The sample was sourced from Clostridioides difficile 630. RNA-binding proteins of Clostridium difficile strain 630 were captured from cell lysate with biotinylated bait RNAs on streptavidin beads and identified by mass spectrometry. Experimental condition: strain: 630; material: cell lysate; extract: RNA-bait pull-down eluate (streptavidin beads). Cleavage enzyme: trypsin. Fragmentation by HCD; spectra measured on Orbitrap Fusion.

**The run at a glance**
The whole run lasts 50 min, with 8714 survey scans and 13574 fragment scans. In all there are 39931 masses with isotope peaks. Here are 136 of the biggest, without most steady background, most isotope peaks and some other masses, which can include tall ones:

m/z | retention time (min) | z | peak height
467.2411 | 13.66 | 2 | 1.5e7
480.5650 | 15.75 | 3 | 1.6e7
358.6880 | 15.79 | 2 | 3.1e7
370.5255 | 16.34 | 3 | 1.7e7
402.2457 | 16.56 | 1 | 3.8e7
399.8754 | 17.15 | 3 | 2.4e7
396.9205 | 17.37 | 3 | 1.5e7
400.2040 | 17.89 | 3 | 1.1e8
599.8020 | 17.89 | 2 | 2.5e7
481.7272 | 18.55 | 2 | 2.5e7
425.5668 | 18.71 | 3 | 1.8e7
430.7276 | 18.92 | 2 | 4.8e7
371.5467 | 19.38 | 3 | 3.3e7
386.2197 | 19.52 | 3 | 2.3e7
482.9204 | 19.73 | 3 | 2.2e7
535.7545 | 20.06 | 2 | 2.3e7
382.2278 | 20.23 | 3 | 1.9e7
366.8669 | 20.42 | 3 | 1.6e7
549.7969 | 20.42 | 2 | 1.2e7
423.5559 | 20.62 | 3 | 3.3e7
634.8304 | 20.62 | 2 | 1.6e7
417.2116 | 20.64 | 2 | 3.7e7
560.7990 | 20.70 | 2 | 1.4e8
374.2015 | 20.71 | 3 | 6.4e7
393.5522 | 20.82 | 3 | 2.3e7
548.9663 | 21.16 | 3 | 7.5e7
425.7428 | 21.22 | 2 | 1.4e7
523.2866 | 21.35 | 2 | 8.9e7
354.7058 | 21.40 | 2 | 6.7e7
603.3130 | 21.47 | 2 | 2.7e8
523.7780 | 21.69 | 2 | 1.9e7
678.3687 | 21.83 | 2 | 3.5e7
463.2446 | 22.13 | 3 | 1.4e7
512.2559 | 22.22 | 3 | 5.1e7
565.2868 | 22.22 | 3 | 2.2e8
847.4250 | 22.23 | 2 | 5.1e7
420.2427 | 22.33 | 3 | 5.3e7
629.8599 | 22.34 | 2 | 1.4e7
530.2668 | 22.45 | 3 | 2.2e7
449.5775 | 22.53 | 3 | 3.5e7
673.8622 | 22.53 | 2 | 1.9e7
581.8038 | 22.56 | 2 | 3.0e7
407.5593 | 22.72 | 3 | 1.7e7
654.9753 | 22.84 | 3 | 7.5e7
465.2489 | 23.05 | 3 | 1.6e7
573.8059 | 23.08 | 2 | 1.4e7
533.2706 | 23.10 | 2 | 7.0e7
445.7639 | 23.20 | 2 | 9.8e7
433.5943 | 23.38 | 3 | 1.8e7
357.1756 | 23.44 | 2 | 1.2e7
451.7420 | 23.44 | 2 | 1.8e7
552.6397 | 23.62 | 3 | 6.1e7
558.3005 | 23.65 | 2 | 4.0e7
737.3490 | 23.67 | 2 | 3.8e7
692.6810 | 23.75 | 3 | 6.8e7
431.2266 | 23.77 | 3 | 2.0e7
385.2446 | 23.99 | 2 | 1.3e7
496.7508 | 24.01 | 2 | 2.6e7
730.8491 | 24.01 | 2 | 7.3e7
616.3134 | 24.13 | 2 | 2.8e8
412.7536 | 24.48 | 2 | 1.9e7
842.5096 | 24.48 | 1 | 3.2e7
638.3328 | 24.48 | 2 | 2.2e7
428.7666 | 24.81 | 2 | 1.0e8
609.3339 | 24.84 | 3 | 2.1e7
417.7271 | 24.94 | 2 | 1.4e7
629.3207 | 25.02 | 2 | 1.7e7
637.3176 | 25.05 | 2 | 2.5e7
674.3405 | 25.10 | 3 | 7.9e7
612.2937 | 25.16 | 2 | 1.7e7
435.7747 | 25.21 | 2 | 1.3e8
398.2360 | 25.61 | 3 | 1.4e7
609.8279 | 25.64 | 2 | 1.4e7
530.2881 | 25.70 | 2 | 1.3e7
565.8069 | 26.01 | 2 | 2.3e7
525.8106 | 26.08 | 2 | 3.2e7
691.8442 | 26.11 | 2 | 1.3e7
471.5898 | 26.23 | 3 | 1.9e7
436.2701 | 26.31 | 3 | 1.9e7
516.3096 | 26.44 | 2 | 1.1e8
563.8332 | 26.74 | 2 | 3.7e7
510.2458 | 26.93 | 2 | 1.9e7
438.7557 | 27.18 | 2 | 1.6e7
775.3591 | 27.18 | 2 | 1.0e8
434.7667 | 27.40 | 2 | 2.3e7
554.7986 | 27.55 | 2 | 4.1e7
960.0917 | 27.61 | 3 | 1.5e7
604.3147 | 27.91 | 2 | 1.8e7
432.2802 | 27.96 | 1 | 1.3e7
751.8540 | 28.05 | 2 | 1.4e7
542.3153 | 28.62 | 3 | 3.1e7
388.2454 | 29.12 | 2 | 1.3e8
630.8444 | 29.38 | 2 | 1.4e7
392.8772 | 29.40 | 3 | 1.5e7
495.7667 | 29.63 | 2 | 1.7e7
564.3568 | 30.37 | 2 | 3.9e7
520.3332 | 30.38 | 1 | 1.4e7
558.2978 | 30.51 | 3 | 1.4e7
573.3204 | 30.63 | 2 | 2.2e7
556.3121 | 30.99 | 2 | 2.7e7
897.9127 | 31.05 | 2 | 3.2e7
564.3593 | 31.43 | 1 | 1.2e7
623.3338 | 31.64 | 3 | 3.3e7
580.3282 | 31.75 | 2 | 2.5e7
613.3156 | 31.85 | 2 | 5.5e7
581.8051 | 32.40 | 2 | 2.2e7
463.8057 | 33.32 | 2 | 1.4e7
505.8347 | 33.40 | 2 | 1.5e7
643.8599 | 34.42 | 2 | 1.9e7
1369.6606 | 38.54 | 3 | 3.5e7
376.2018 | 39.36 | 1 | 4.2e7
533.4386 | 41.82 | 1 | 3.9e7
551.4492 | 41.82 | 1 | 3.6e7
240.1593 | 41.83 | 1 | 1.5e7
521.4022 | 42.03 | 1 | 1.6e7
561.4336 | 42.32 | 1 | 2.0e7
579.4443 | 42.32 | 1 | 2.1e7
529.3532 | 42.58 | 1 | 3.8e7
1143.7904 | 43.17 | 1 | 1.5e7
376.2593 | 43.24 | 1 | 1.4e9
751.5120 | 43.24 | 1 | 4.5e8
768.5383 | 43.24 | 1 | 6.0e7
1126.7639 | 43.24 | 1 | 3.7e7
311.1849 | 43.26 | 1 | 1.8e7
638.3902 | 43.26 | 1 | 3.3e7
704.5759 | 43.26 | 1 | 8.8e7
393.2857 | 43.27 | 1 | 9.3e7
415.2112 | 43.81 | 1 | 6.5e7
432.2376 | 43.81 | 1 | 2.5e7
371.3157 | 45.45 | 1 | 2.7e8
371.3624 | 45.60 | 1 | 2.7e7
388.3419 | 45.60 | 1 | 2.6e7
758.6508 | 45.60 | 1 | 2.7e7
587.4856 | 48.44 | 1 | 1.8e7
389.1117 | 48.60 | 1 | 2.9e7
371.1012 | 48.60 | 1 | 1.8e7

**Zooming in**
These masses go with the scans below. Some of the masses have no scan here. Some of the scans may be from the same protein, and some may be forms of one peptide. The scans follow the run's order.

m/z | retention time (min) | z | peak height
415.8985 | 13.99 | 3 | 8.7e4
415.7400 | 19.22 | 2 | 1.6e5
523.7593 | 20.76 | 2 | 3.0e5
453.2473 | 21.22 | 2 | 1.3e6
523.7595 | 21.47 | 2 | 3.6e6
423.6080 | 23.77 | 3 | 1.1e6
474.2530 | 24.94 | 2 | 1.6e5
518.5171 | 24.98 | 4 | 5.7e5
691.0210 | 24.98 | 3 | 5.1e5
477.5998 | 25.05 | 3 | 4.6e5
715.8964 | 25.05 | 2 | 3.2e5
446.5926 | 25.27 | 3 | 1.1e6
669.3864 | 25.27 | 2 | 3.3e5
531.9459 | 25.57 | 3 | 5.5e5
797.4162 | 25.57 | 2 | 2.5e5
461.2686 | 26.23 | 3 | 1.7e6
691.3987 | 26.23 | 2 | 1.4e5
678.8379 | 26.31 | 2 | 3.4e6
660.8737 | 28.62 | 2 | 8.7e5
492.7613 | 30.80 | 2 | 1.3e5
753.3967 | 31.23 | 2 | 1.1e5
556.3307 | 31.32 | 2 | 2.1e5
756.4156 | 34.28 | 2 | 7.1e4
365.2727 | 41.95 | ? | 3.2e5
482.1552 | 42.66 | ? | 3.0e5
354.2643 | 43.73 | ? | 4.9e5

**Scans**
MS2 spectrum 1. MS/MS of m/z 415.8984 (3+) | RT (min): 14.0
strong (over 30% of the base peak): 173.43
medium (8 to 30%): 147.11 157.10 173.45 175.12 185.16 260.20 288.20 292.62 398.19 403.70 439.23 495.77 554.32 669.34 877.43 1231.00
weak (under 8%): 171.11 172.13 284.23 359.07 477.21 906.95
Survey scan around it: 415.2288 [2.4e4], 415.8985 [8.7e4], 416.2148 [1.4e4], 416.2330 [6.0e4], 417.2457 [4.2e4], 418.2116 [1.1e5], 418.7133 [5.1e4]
Best hit: GVVIAHDNRHK
Confidence in the match: 0.99
Other contenders: none
Ion assignments: 147.11 is y1+, 157.10 is b2+, 403.70 is b8++, 439.23 is y7++, 495.77 is y8++, 554.32 is y4+, 669.34 is y5+, 877.43 is y7+

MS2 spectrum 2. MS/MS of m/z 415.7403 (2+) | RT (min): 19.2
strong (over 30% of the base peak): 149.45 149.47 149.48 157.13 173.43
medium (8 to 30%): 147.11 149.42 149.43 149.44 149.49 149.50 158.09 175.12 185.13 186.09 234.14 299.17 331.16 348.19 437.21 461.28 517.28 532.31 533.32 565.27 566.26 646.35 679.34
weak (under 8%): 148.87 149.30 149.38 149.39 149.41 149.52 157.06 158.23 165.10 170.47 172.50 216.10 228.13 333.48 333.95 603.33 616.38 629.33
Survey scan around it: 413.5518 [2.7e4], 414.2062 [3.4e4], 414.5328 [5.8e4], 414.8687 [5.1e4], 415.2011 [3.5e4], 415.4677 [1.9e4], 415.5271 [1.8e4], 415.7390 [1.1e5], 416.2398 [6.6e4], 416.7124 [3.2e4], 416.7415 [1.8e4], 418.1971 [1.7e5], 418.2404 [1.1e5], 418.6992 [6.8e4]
Best hit: ALNAINSK
Confidence in the match: 0.99
Other contenders: none
Ion assignments: 147.11 is y1+, 157.13 is a2+, 185.13 is b2+, 234.14 is y2+, 299.17 is b3+, 331.16 is y3-NH3+, 348.19 is y3+, 461.28 is y4+, 532.31 is y5+, 629.33 is y6-NH3+, 646.35 is y6+

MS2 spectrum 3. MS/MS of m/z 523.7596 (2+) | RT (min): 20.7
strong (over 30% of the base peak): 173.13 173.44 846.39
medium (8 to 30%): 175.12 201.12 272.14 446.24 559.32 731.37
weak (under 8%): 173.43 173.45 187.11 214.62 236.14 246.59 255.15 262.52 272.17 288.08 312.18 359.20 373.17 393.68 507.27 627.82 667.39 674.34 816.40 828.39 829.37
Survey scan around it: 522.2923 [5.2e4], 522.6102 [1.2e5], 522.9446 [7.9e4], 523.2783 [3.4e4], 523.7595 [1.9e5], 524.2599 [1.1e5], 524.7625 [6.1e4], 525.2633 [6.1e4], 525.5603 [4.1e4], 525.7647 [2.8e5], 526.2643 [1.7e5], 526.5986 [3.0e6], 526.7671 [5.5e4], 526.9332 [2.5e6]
Best hit: SIDGDISSPR
Confidence in the match: 0.99
Other contenders: none
Ion assignments: 173.13 is a2+, 175.12 is y1+, 201.12 is b2+, 255.15 is y2-NH3+, 272.17 is y2+, 288.08 is int DGD, 359.20 is y3+, 373.17 is b4+, 446.24 is y4+, 559.32 is y5+, 731.37 is y7+, 828.39 is y8-H2O+, 829.37 is y8-NH3+, 846.39 is y8+

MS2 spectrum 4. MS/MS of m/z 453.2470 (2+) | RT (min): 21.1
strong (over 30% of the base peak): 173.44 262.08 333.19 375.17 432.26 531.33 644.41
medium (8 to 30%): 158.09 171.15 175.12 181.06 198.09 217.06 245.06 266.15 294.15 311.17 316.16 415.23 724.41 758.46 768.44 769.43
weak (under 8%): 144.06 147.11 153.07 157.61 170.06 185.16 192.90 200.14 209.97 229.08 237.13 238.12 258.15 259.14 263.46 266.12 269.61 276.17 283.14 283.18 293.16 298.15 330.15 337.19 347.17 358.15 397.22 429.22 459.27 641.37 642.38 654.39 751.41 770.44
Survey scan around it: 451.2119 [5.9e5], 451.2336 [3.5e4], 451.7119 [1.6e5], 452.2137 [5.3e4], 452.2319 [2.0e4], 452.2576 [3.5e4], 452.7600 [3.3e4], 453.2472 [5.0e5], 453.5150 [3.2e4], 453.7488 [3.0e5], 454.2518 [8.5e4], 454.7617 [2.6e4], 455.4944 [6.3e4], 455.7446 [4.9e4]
Best hit: M(ox)NIVVGTR
Confidence in the match: 0.99
Other contenders: none
Ion assignments: 158.09 is y1-NH3+, 175.12 is y1+, 198.09 is b2-CH4SO+, 245.06 is b2-NH3+, 258.15 is int VGT, 259.14 is y2-NH3+, 262.08 is b2+, 276.17 is y2+, 311.17 is b3-CH4SO+, 316.16 is y3-NH3+, 333.19 is y3+, 347.17 is a3+, 358.15 is b3-NH3+, 375.17 is b3+, 415.23 is y4-NH3+, 432.26 is y4+, 531.33 is y5+, 644.41 is y6+, 758.46 is y7+

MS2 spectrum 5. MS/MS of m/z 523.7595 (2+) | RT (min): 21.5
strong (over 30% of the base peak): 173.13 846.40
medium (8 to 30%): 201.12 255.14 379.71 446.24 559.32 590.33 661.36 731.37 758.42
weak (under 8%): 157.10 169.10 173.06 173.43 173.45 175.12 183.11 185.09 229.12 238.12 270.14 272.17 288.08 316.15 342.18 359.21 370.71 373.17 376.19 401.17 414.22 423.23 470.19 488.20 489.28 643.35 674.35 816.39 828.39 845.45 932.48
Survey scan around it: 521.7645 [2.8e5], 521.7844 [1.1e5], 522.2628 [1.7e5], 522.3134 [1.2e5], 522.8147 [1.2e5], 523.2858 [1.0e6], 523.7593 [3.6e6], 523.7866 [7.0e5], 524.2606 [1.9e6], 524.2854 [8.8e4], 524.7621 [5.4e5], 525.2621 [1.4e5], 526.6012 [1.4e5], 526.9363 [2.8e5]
The same precursor as scan 3. Recurring here: that scan's b4+, y1+, y2+, y3+, y4+, y5+, y7+ and y8+.
Best hit: SIDGDISSPR
Confidence in the match: 0.99
Other contenders: none
Ion assignments: 157.10 is int SP-CO, 173.06 is int DG, 173.13 is a2+, 175.12 is y1+, 183.11 is b2-H2O+, 185.09 is int SP, 201.12 is b2+, 229.12 is int ID, 255.14 is y2-NH3+, 272.17 is y2+, 288.08 is int DGD, 316.15 is b3+, 342.18 is y3-NH3+, 359.21 is y3+, 373.17 is b4+, 401.17 is int IDGD, 446.24 is y4+, 470.19 is b5-H2O+, 488.20 is b5+, 559.32 is y5+, 674.35 is y6+, 731.37 is y7+, 828.39 is y8-H2O+, 846.40 is y8+

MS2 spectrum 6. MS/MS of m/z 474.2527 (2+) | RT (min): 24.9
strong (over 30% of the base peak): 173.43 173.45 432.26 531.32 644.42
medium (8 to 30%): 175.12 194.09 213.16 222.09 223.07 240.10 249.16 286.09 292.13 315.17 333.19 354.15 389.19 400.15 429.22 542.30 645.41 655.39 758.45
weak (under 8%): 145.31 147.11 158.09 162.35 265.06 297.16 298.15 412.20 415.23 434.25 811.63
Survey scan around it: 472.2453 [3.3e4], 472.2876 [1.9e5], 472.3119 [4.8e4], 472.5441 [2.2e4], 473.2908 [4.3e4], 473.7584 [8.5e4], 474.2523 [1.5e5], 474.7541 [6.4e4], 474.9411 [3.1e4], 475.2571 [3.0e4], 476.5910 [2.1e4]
Compared with scan 4, the neutral mass is about 42.01 Da heavier. The peaks in common include scan 4's y1+, y3+, y4+, y5+ and y7+.
Best hit: (ac)-M(ox)NIVVGTR
Confidence in the match: 0.99
Other contenders: none
Ion assignments: 158.09 is y1-NH3+, 175.12 is y1+, 213.16 is int IV, 240.10 is b2-CH4SO+, 286.09 is b2-H2O+, 315.17 is y3-H2O+, 333.19 is y3+, 389.19 is a3+, 400.15 is b3-NH3+, 415.23 is y4-NH3+, 432.26 is y4+, 531.32 is y5+, 758.45 is y7+

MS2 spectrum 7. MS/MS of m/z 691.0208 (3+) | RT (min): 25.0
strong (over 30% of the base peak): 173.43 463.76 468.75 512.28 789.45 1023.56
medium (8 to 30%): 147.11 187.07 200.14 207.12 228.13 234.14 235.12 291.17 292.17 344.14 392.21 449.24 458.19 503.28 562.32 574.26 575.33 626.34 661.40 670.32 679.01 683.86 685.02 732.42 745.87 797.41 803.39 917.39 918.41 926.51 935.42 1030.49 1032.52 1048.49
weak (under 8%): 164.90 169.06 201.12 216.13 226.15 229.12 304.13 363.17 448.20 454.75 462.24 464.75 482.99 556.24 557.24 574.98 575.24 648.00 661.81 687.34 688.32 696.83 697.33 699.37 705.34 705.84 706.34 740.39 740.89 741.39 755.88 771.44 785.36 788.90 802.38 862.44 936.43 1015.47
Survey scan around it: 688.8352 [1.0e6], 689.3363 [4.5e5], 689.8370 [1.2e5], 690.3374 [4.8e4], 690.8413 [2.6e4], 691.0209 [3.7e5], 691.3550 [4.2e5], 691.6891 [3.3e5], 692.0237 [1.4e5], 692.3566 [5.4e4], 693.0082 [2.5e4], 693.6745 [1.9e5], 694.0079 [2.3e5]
Best hit: EGYKNLDDLPHGAVIGTGSK
Confidence in the match: 0.99
Other contenders: none
Ion assignments: 147.11 is y1+, 169.06 is b2-H2O+, 187.07 is b2+, 200.14 is int NL-CO, 201.12 is int LD-CO, 207.12 is int PH-CO, 216.13 is y2-H2O+, 228.13 is int NL, 229.12 is int LD, 234.14 is y2+, 235.12 is int PH, 291.17 is y3+, 292.17 is int YK, 344.14 is int LDD, 392.21 is y4+, 449.24 is y5+, 454.75 is y10-H2O++, 458.19 is int NLDD, 463.76 is y10++, 503.28 is y11-H2O++, 512.28 is y11++, 562.32 is y6+, 574.26 is b5-H2O+, 575.24 is b5-NH3+, 575.33 is int PHGAVI, 626.34 is y13++, 648.00 is y19+++, 661.40 is y7+, 661.81 is b12-NH3++, 670.32 is b12++, 683.86 is y14++, 685.02 is p-H2O+++, 687.34 is b6-H2O+, 688.32 is b6-NH3+, 696.83 is b13-H2O++, 697.33 is b13-NH3++, 705.84 is b13++, 706.34 is b13++ iso1, 732.42 is y8+, 740.39 is y15++, 740.89 is y15++ iso1, 771.44 is y9-H2O+, 788.90 is y16-NH3++, 789.45 is y9+, 797.41 is y16++, 802.38 is b7-H2O+, 803.39 is b15-NH3++, 917.39 is b8-H2O+, 926.51 is y10+, 935.42 is b8+, 1023.56 is y11+, 1030.49 is b9-H2O+, 1048.49 is b9+

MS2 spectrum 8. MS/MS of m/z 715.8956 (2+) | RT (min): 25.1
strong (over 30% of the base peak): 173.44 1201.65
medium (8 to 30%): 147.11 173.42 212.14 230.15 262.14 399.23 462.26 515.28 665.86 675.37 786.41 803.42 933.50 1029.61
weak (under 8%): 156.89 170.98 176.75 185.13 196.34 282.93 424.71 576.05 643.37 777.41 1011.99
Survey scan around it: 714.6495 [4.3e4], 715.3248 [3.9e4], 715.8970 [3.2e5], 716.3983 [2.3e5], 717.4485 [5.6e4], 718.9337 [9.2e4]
Best hit: TKGDLIQNVSLDK
Confidence in the match: 0.99
Other contenders: none
Ion assignments: 147.11 is y1+, 212.14 is b2-H2O+, 230.15 is b2+, 262.14 is y2+, 399.23 is int GDLI, 462.26 is y4+, 515.28 is b5+, 675.37 is y6+, 786.41 is y7-NH3+, 803.42 is y7+, 1201.65 is y11+

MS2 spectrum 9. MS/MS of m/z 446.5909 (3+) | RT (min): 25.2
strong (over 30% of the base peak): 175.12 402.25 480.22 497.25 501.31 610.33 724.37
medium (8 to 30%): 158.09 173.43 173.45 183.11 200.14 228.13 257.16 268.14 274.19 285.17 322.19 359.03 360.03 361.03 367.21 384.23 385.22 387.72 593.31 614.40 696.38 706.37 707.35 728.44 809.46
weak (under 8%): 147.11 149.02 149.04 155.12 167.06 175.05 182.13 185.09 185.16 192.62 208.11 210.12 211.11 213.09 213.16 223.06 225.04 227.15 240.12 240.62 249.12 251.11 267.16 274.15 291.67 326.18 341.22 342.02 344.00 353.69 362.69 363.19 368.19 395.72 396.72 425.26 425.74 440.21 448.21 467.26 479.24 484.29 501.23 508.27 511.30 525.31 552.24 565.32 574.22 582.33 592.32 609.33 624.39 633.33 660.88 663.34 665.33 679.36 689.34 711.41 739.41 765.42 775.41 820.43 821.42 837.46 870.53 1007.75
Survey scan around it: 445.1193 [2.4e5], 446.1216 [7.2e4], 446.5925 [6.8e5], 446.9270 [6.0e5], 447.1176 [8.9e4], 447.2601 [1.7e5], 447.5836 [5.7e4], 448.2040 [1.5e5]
Best hit: QRPDLNIVQVR
Confidence in the match: 0.90
Other contenders: none
Ion assignments: 158.09 is y1-NH3+, 175.12 is y1+, 185.09 is int PD-CO, 185.16 is int IV-CO, 200.14 is int LN-CO, 213.09 is int PD, 213.16 is int IV, 228.13 is int LN, 240.12 is b4-H2O++, 249.12 is b4++, 257.16 is y2-NH3+, 267.16 is b2-H2O+, 268.14 is b2-NH3+, 274.19 is y2+, 285.17 is b2+, 341.22 is int LNI, 353.69 is b6-H2O++, 362.69 is b6++, 384.23 is y3-H2O+, 385.22 is y3-NH3+, 402.25 is y3+, 440.21 is int PDLN, 479.24 is b4-H2O+, 480.22 is b4-NH3+, 484.29 is y4-NH3+, 497.25 is b4+, 501.31 is y4+, 582.33 is b10++, 592.32 is b5-H2O+, 593.31 is b5-NH3+, 610.33 is b5+, 614.40 is y5+, 696.38 is a6+, 706.37 is b6-H2O+, 707.35 is b6-NH3+, 711.41 is y6-NH3+, 724.37 is b6+, 728.44 is y6+, 809.46 is a7+, 820.43 is b7-NH3+, 837.46 is b7+

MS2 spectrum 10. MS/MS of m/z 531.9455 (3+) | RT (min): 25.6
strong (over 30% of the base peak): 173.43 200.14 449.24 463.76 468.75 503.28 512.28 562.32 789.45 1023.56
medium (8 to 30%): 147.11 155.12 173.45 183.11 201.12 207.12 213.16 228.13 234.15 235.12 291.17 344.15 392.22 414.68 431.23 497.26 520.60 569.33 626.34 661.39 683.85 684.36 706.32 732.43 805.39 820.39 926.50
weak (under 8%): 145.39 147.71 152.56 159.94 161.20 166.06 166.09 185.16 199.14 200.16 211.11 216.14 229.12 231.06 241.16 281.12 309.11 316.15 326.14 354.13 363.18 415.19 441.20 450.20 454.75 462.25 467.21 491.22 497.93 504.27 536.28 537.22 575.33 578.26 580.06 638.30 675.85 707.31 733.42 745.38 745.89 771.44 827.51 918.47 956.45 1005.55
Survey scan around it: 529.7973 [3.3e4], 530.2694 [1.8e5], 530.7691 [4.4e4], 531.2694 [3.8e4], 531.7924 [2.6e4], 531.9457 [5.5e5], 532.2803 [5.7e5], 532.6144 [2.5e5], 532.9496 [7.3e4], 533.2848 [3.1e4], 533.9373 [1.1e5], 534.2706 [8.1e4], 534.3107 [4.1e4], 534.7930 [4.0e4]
Compared with scan 7, the neutral mass is about 477.23 Da lighter. Recurring here: scan 7's y8+, y9+, y10+, y10++, y11+, y11++, y13++ and y14++.
Best hit: NLDDLPHGAVIGTGSK
Confidence in the match: 0.99
Other contenders: none
Ion assignments: 147.11 is y1+, 185.16 is int VI-CO, 200.14 is a2+, 201.12 is int LD-CO, 207.12 is int PH-CO, 211.11 is b2-NH3+, 213.16 is int VI, 216.14 is y2-H2O+, 228.13 is b2+, 229.12 is int LD, 231.06 is int DD, 234.15 is y2+, 235.12 is int PH, 291.17 is y3+, 326.14 is b3-NH3+, 344.15 is int LDD, 363.18 is int PHGA, 392.22 is y4+, 431.23 is y5-H2O+, 441.20 is int DDLP, 449.24 is y5+, 454.75 is y10-H2O++, 462.25 is int PHGAV, 463.76 is y10++, 503.28 is y11-H2O++, 512.28 is y11++, 562.32 is y6+, 575.33 is int PHGAVI, 626.34 is y13++, 661.39 is y7+, 683.85 is y14++, 732.43 is y8+, 771.44 is y9-H2O+, 789.45 is y9+, 805.39 is b7+, 926.50 is y10+, 1005.55 is y11-H2O+, 1023.56 is y11+

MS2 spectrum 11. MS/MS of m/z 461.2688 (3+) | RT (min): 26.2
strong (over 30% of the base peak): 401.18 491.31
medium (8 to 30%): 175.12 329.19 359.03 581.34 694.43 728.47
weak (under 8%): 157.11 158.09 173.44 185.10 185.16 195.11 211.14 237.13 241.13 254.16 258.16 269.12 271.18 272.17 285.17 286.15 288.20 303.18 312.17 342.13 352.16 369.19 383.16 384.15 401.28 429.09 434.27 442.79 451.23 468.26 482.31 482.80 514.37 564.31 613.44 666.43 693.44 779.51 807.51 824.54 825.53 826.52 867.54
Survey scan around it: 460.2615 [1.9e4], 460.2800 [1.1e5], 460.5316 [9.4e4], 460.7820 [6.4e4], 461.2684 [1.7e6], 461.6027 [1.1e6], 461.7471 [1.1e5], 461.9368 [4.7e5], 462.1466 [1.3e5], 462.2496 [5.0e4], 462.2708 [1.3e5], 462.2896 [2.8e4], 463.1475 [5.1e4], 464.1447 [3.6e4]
Best hit: REDPRDVLILR
Confidence in the match: 0.99
Other contenders: none
Ion assignments: 157.11 is y1-H2O+, 158.09 is y1-NH3+, 175.12 is y1+, 254.16 is int PR, 258.16 is a2+, 269.12 is b2-NH3+, 271.18 is y2-NH3+, 286.15 is b2+, 288.20 is y2+, 342.13 is int EDP, 369.19 is int DPR, 383.16 is b3-H2O+, 384.15 is b3-NH3+, 401.18 is b3+, 434.27 is y7-NH3++, 442.79 is y7++, 468.26 is int PRDV, 482.31 is y8-H2O++, 482.80 is y8-NH3++, 491.31 is y8++, 514.37 is y4+, 581.34 is int PRDVL, 613.44 is y5+, 694.43 is int PRDVLI, 728.47 is y6+, 867.54 is y7-NH3+

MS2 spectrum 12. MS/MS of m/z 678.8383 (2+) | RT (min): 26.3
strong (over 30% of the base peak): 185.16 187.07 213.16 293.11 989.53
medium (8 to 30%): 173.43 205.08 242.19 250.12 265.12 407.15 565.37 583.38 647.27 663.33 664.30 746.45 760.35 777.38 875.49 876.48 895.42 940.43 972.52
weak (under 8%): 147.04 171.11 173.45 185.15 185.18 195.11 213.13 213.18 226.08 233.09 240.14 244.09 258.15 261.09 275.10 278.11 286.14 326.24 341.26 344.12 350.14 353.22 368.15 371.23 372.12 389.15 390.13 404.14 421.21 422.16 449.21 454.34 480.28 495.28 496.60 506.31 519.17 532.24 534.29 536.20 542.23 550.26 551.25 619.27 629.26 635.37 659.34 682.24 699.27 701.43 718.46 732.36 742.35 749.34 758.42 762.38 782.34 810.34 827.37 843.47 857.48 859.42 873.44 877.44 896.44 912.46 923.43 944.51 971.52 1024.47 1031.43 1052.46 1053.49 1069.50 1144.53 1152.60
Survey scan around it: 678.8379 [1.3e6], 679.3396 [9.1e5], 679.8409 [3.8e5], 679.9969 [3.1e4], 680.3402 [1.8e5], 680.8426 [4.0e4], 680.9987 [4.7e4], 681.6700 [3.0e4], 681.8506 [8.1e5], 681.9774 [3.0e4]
Best hit: LVLKEYENYEG
Confidence in the match: 0.99
Other contenders: none
Ion assignments: 185.16 is a2+, 187.07 is y2-H2O+, 205.08 is y2+, 213.16 is b2+, 226.08 is int EN-H2O, 240.14 is int KE-H2O, 242.19 is int LK, 244.09 is int EN, 250.12 is int NY-CO, 258.15 is int KE, 265.12 is int EY-CO, 275.10 is int EY-H2O, 278.11 is int NY, 293.11 is int EY, 326.24 is b3+, 341.26 is int VLK, 350.14 is y3-H2O+, 353.22 is int LKE-H2O, 368.15 is y3+, 371.23 is int LKE, 389.15 is int YEN-H2O, 407.15 is int YEN, 421.21 is int KEY, 422.16 is int EYE, 454.34 is b4+, 495.28 is b8++, 534.29 is int LKEY, 536.20 is int EYEN, 565.37 is b5-H2O+, 583.38 is b5+, 746.45 is b6+, 857.48 is b7-H2O+, 875.49 is b7+, 971.52 is b8-H2O+, 972.52 is b8-NH3+, 989.53 is b8+, 1031.43 is y8+, 1144.53 is y9+, 1152.60 is b9+

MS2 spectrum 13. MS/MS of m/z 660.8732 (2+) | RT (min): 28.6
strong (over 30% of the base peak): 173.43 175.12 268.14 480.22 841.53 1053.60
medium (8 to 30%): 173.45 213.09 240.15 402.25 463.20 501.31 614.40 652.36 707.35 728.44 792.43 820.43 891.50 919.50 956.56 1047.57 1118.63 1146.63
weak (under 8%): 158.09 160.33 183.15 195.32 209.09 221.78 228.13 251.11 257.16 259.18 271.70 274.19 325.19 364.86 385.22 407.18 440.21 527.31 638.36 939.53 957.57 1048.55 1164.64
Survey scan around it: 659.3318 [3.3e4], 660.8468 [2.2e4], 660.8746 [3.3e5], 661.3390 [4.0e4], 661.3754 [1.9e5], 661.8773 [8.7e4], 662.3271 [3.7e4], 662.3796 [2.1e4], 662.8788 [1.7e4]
Against scan 9, the neutral mass is about 17.02 Da lighter. Recurring here: scan 9's y1+, y2+, y3+, y4+, y5+ and y6+. Shifted by that mass: that scan's b2+ to 268.14, b4+ to 480.22, b6+ to 707.35, b7+ to 820.43.
Best hit: (pyro)-QRPDLNIVQVR
Confidence in the match: 0.99
Other contenders: none
Ion assignments: 158.09 is y1-NH3+, 175.12 is y1+, 213.09 is int PD, 228.13 is int LN, 240.15 is a2+, 251.11 is b2-NH3+, 257.16 is y2-NH3+, 268.14 is b2+, 274.19 is y2+, 385.22 is y3-NH3+, 402.25 is y3+, 440.21 is int PDLN, 463.20 is b4-NH3+, 480.22 is b4+, 501.31 is y4+, 527.31 is y9++, 614.40 is y5+, 652.36 is p-NH3++, 707.35 is b6+, 728.44 is y6+, 792.43 is a7+, 820.43 is b7+, 841.53 is y7+, 919.50 is b8+, 939.53 is y8-NH3+, 956.56 is y8+, 1047.57 is b9+, 1053.60 is y9+, 1118.63 is a10+, 1146.63 is b10+

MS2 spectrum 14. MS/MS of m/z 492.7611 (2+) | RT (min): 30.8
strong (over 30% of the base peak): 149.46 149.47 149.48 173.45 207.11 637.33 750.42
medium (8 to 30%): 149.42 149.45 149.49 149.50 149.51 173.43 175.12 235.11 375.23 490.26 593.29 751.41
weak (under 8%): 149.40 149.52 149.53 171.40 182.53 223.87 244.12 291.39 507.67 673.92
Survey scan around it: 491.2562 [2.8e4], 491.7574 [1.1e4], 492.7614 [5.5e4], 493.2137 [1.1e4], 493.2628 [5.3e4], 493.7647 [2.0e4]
Best hit: AYIFDSLR
Confidence in the match: 0.99
Other contenders: none
Ion assignments: 175.12 is y1+, 207.11 is a2+, 235.11 is b2+, 375.23 is y3+, 490.26 is y4+, 637.33 is y5+, 750.42 is y6+

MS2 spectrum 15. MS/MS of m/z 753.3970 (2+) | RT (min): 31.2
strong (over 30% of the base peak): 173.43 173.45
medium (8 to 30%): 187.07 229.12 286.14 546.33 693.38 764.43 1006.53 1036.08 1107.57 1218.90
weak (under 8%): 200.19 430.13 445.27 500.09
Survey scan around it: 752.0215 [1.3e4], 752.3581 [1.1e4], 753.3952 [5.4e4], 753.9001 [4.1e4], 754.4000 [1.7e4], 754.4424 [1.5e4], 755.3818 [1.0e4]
Best hit: GEVIDEVAFTGGLAK
Confidence in the match: 0.99
Other contenders: none
Ion assignments: 187.07 is b2+, 286.14 is b3+, 445.27 is y5+, 546.33 is y6+, 693.38 is y7+, 764.43 is y8+, 1107.57 is y11+

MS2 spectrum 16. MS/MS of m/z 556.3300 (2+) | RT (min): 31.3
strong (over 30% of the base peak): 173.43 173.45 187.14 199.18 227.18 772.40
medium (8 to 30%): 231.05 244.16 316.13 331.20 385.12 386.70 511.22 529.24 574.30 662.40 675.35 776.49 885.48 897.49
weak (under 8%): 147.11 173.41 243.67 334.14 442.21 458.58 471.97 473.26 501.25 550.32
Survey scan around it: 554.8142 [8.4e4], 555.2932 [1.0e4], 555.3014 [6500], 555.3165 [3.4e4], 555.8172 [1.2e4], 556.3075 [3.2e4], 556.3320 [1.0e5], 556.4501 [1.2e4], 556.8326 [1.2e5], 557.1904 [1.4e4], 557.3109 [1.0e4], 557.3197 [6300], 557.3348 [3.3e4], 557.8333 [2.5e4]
Best hit: IIIPTGWSPK
Confidence in the match: 0.99
Other contenders: none
Ion assignments: 147.11 is y1+, 199.18 is a2+, 227.18 is b2+, 244.16 is y2+, 331.20 is y3+, 386.70 is y7++, 442.21 is int PTGW, 529.24 is int PTGWS, 574.30 is y5+, 675.35 is y6+, 772.40 is y7+, 885.48 is y8+

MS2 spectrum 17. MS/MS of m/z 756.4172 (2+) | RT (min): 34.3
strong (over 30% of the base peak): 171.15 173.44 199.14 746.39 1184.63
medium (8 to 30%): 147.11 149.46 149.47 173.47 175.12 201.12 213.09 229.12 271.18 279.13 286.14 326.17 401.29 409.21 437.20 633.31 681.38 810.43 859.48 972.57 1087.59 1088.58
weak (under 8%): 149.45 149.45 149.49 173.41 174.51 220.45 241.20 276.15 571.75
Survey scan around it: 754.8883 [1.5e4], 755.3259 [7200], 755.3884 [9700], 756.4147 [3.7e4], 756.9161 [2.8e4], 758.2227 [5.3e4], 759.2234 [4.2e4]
Best hit: VVEPDILIEEVEK
Confidence in the match: 0.99
Other contenders: none
Ion assignments: 147.11 is y1+, 171.15 is a2+, 199.14 is b2+, 276.15 is y2+, 326.17 is int VEP, 633.31 is y5+, 681.38 is int PDILIE, 746.39 is y6+, 859.48 is y7+, 972.57 is y8+, 1087.59 is y9+, 1184.63 is y10+

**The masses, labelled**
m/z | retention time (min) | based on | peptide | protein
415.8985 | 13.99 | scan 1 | GVVIAHDNRHK | pgm
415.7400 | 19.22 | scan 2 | ALNAINSK | crt2
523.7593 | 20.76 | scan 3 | SIDGDISSPR | hemC
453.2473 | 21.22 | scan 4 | M(ox)NIVVGTR | hemC
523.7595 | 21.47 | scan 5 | SIDGDISSPR | hemC
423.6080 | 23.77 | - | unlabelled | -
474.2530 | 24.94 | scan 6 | (ac)-M(ox)NIVVGTR | hemC
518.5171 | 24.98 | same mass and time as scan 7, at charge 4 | EGYKNLDDLPHGAVIGTGSK | hemC
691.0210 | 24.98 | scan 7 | EGYKNLDDLPHGAVIGTGSK | hemC
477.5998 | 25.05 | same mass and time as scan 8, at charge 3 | TKGDLIQNVSLDK | hemC
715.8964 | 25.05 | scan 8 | TKGDLIQNVSLDK | hemC
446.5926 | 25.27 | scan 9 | QRPDLNIVQVR | hemC
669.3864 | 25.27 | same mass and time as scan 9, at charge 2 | QRPDLNIVQVR | hemC
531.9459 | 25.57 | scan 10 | NLDDLPHGAVIGTGSK | hemC
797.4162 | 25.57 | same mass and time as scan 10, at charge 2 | NLDDLPHGAVIGTGSK | hemC
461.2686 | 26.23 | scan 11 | REDPRDVLILR | hemC
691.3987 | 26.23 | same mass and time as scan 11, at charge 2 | REDPRDVLILR | hemC
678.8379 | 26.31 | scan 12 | LVLKEYENYEG | hemC
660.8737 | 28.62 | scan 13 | (pyro)-QRPDLNIVQVR | hemC
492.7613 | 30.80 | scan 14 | AYIFDSLR | pgm
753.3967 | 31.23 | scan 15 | GEVIDEVAFTGGLAK | CoA enzyme activase (Q186V6)
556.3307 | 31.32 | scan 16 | IIIPTGWSPK | CoA enzyme activase (Q186V6)
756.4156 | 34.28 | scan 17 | VVEPDILIEEVEK | crt2
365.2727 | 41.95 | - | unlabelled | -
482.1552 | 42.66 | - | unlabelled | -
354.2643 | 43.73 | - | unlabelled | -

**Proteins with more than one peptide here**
- Scans 1 and 14: 2 peptides of Phosphoglucomutase (pgm, Q186D0). These scans cover residues 88-98 and 117-124 of its 565 residues.
- Scans 2 and 17: 2 peptides of short-chain-enoyl-CoA hydratase (crt2, Q18AQ8). These scans cover residues 30-37 and 187-199 of its 265 residues.
- Scans 3, 4, 5, 6, 7, 8, 9, 10, 11, 12 and 13: 8 peptides of Porphobilinogen deaminase (hemC, Q180R9). These scans cover residues 1-8, 40-52, 98-128, 137-147, 273-282 and 291-301 of its 301 residues.
- Scans 15 and 16: 2 peptides of CoA enzyme activase (CD630_17500, Q186V6). These scans cover residues 27-36 and 201-215 of its 251 residues.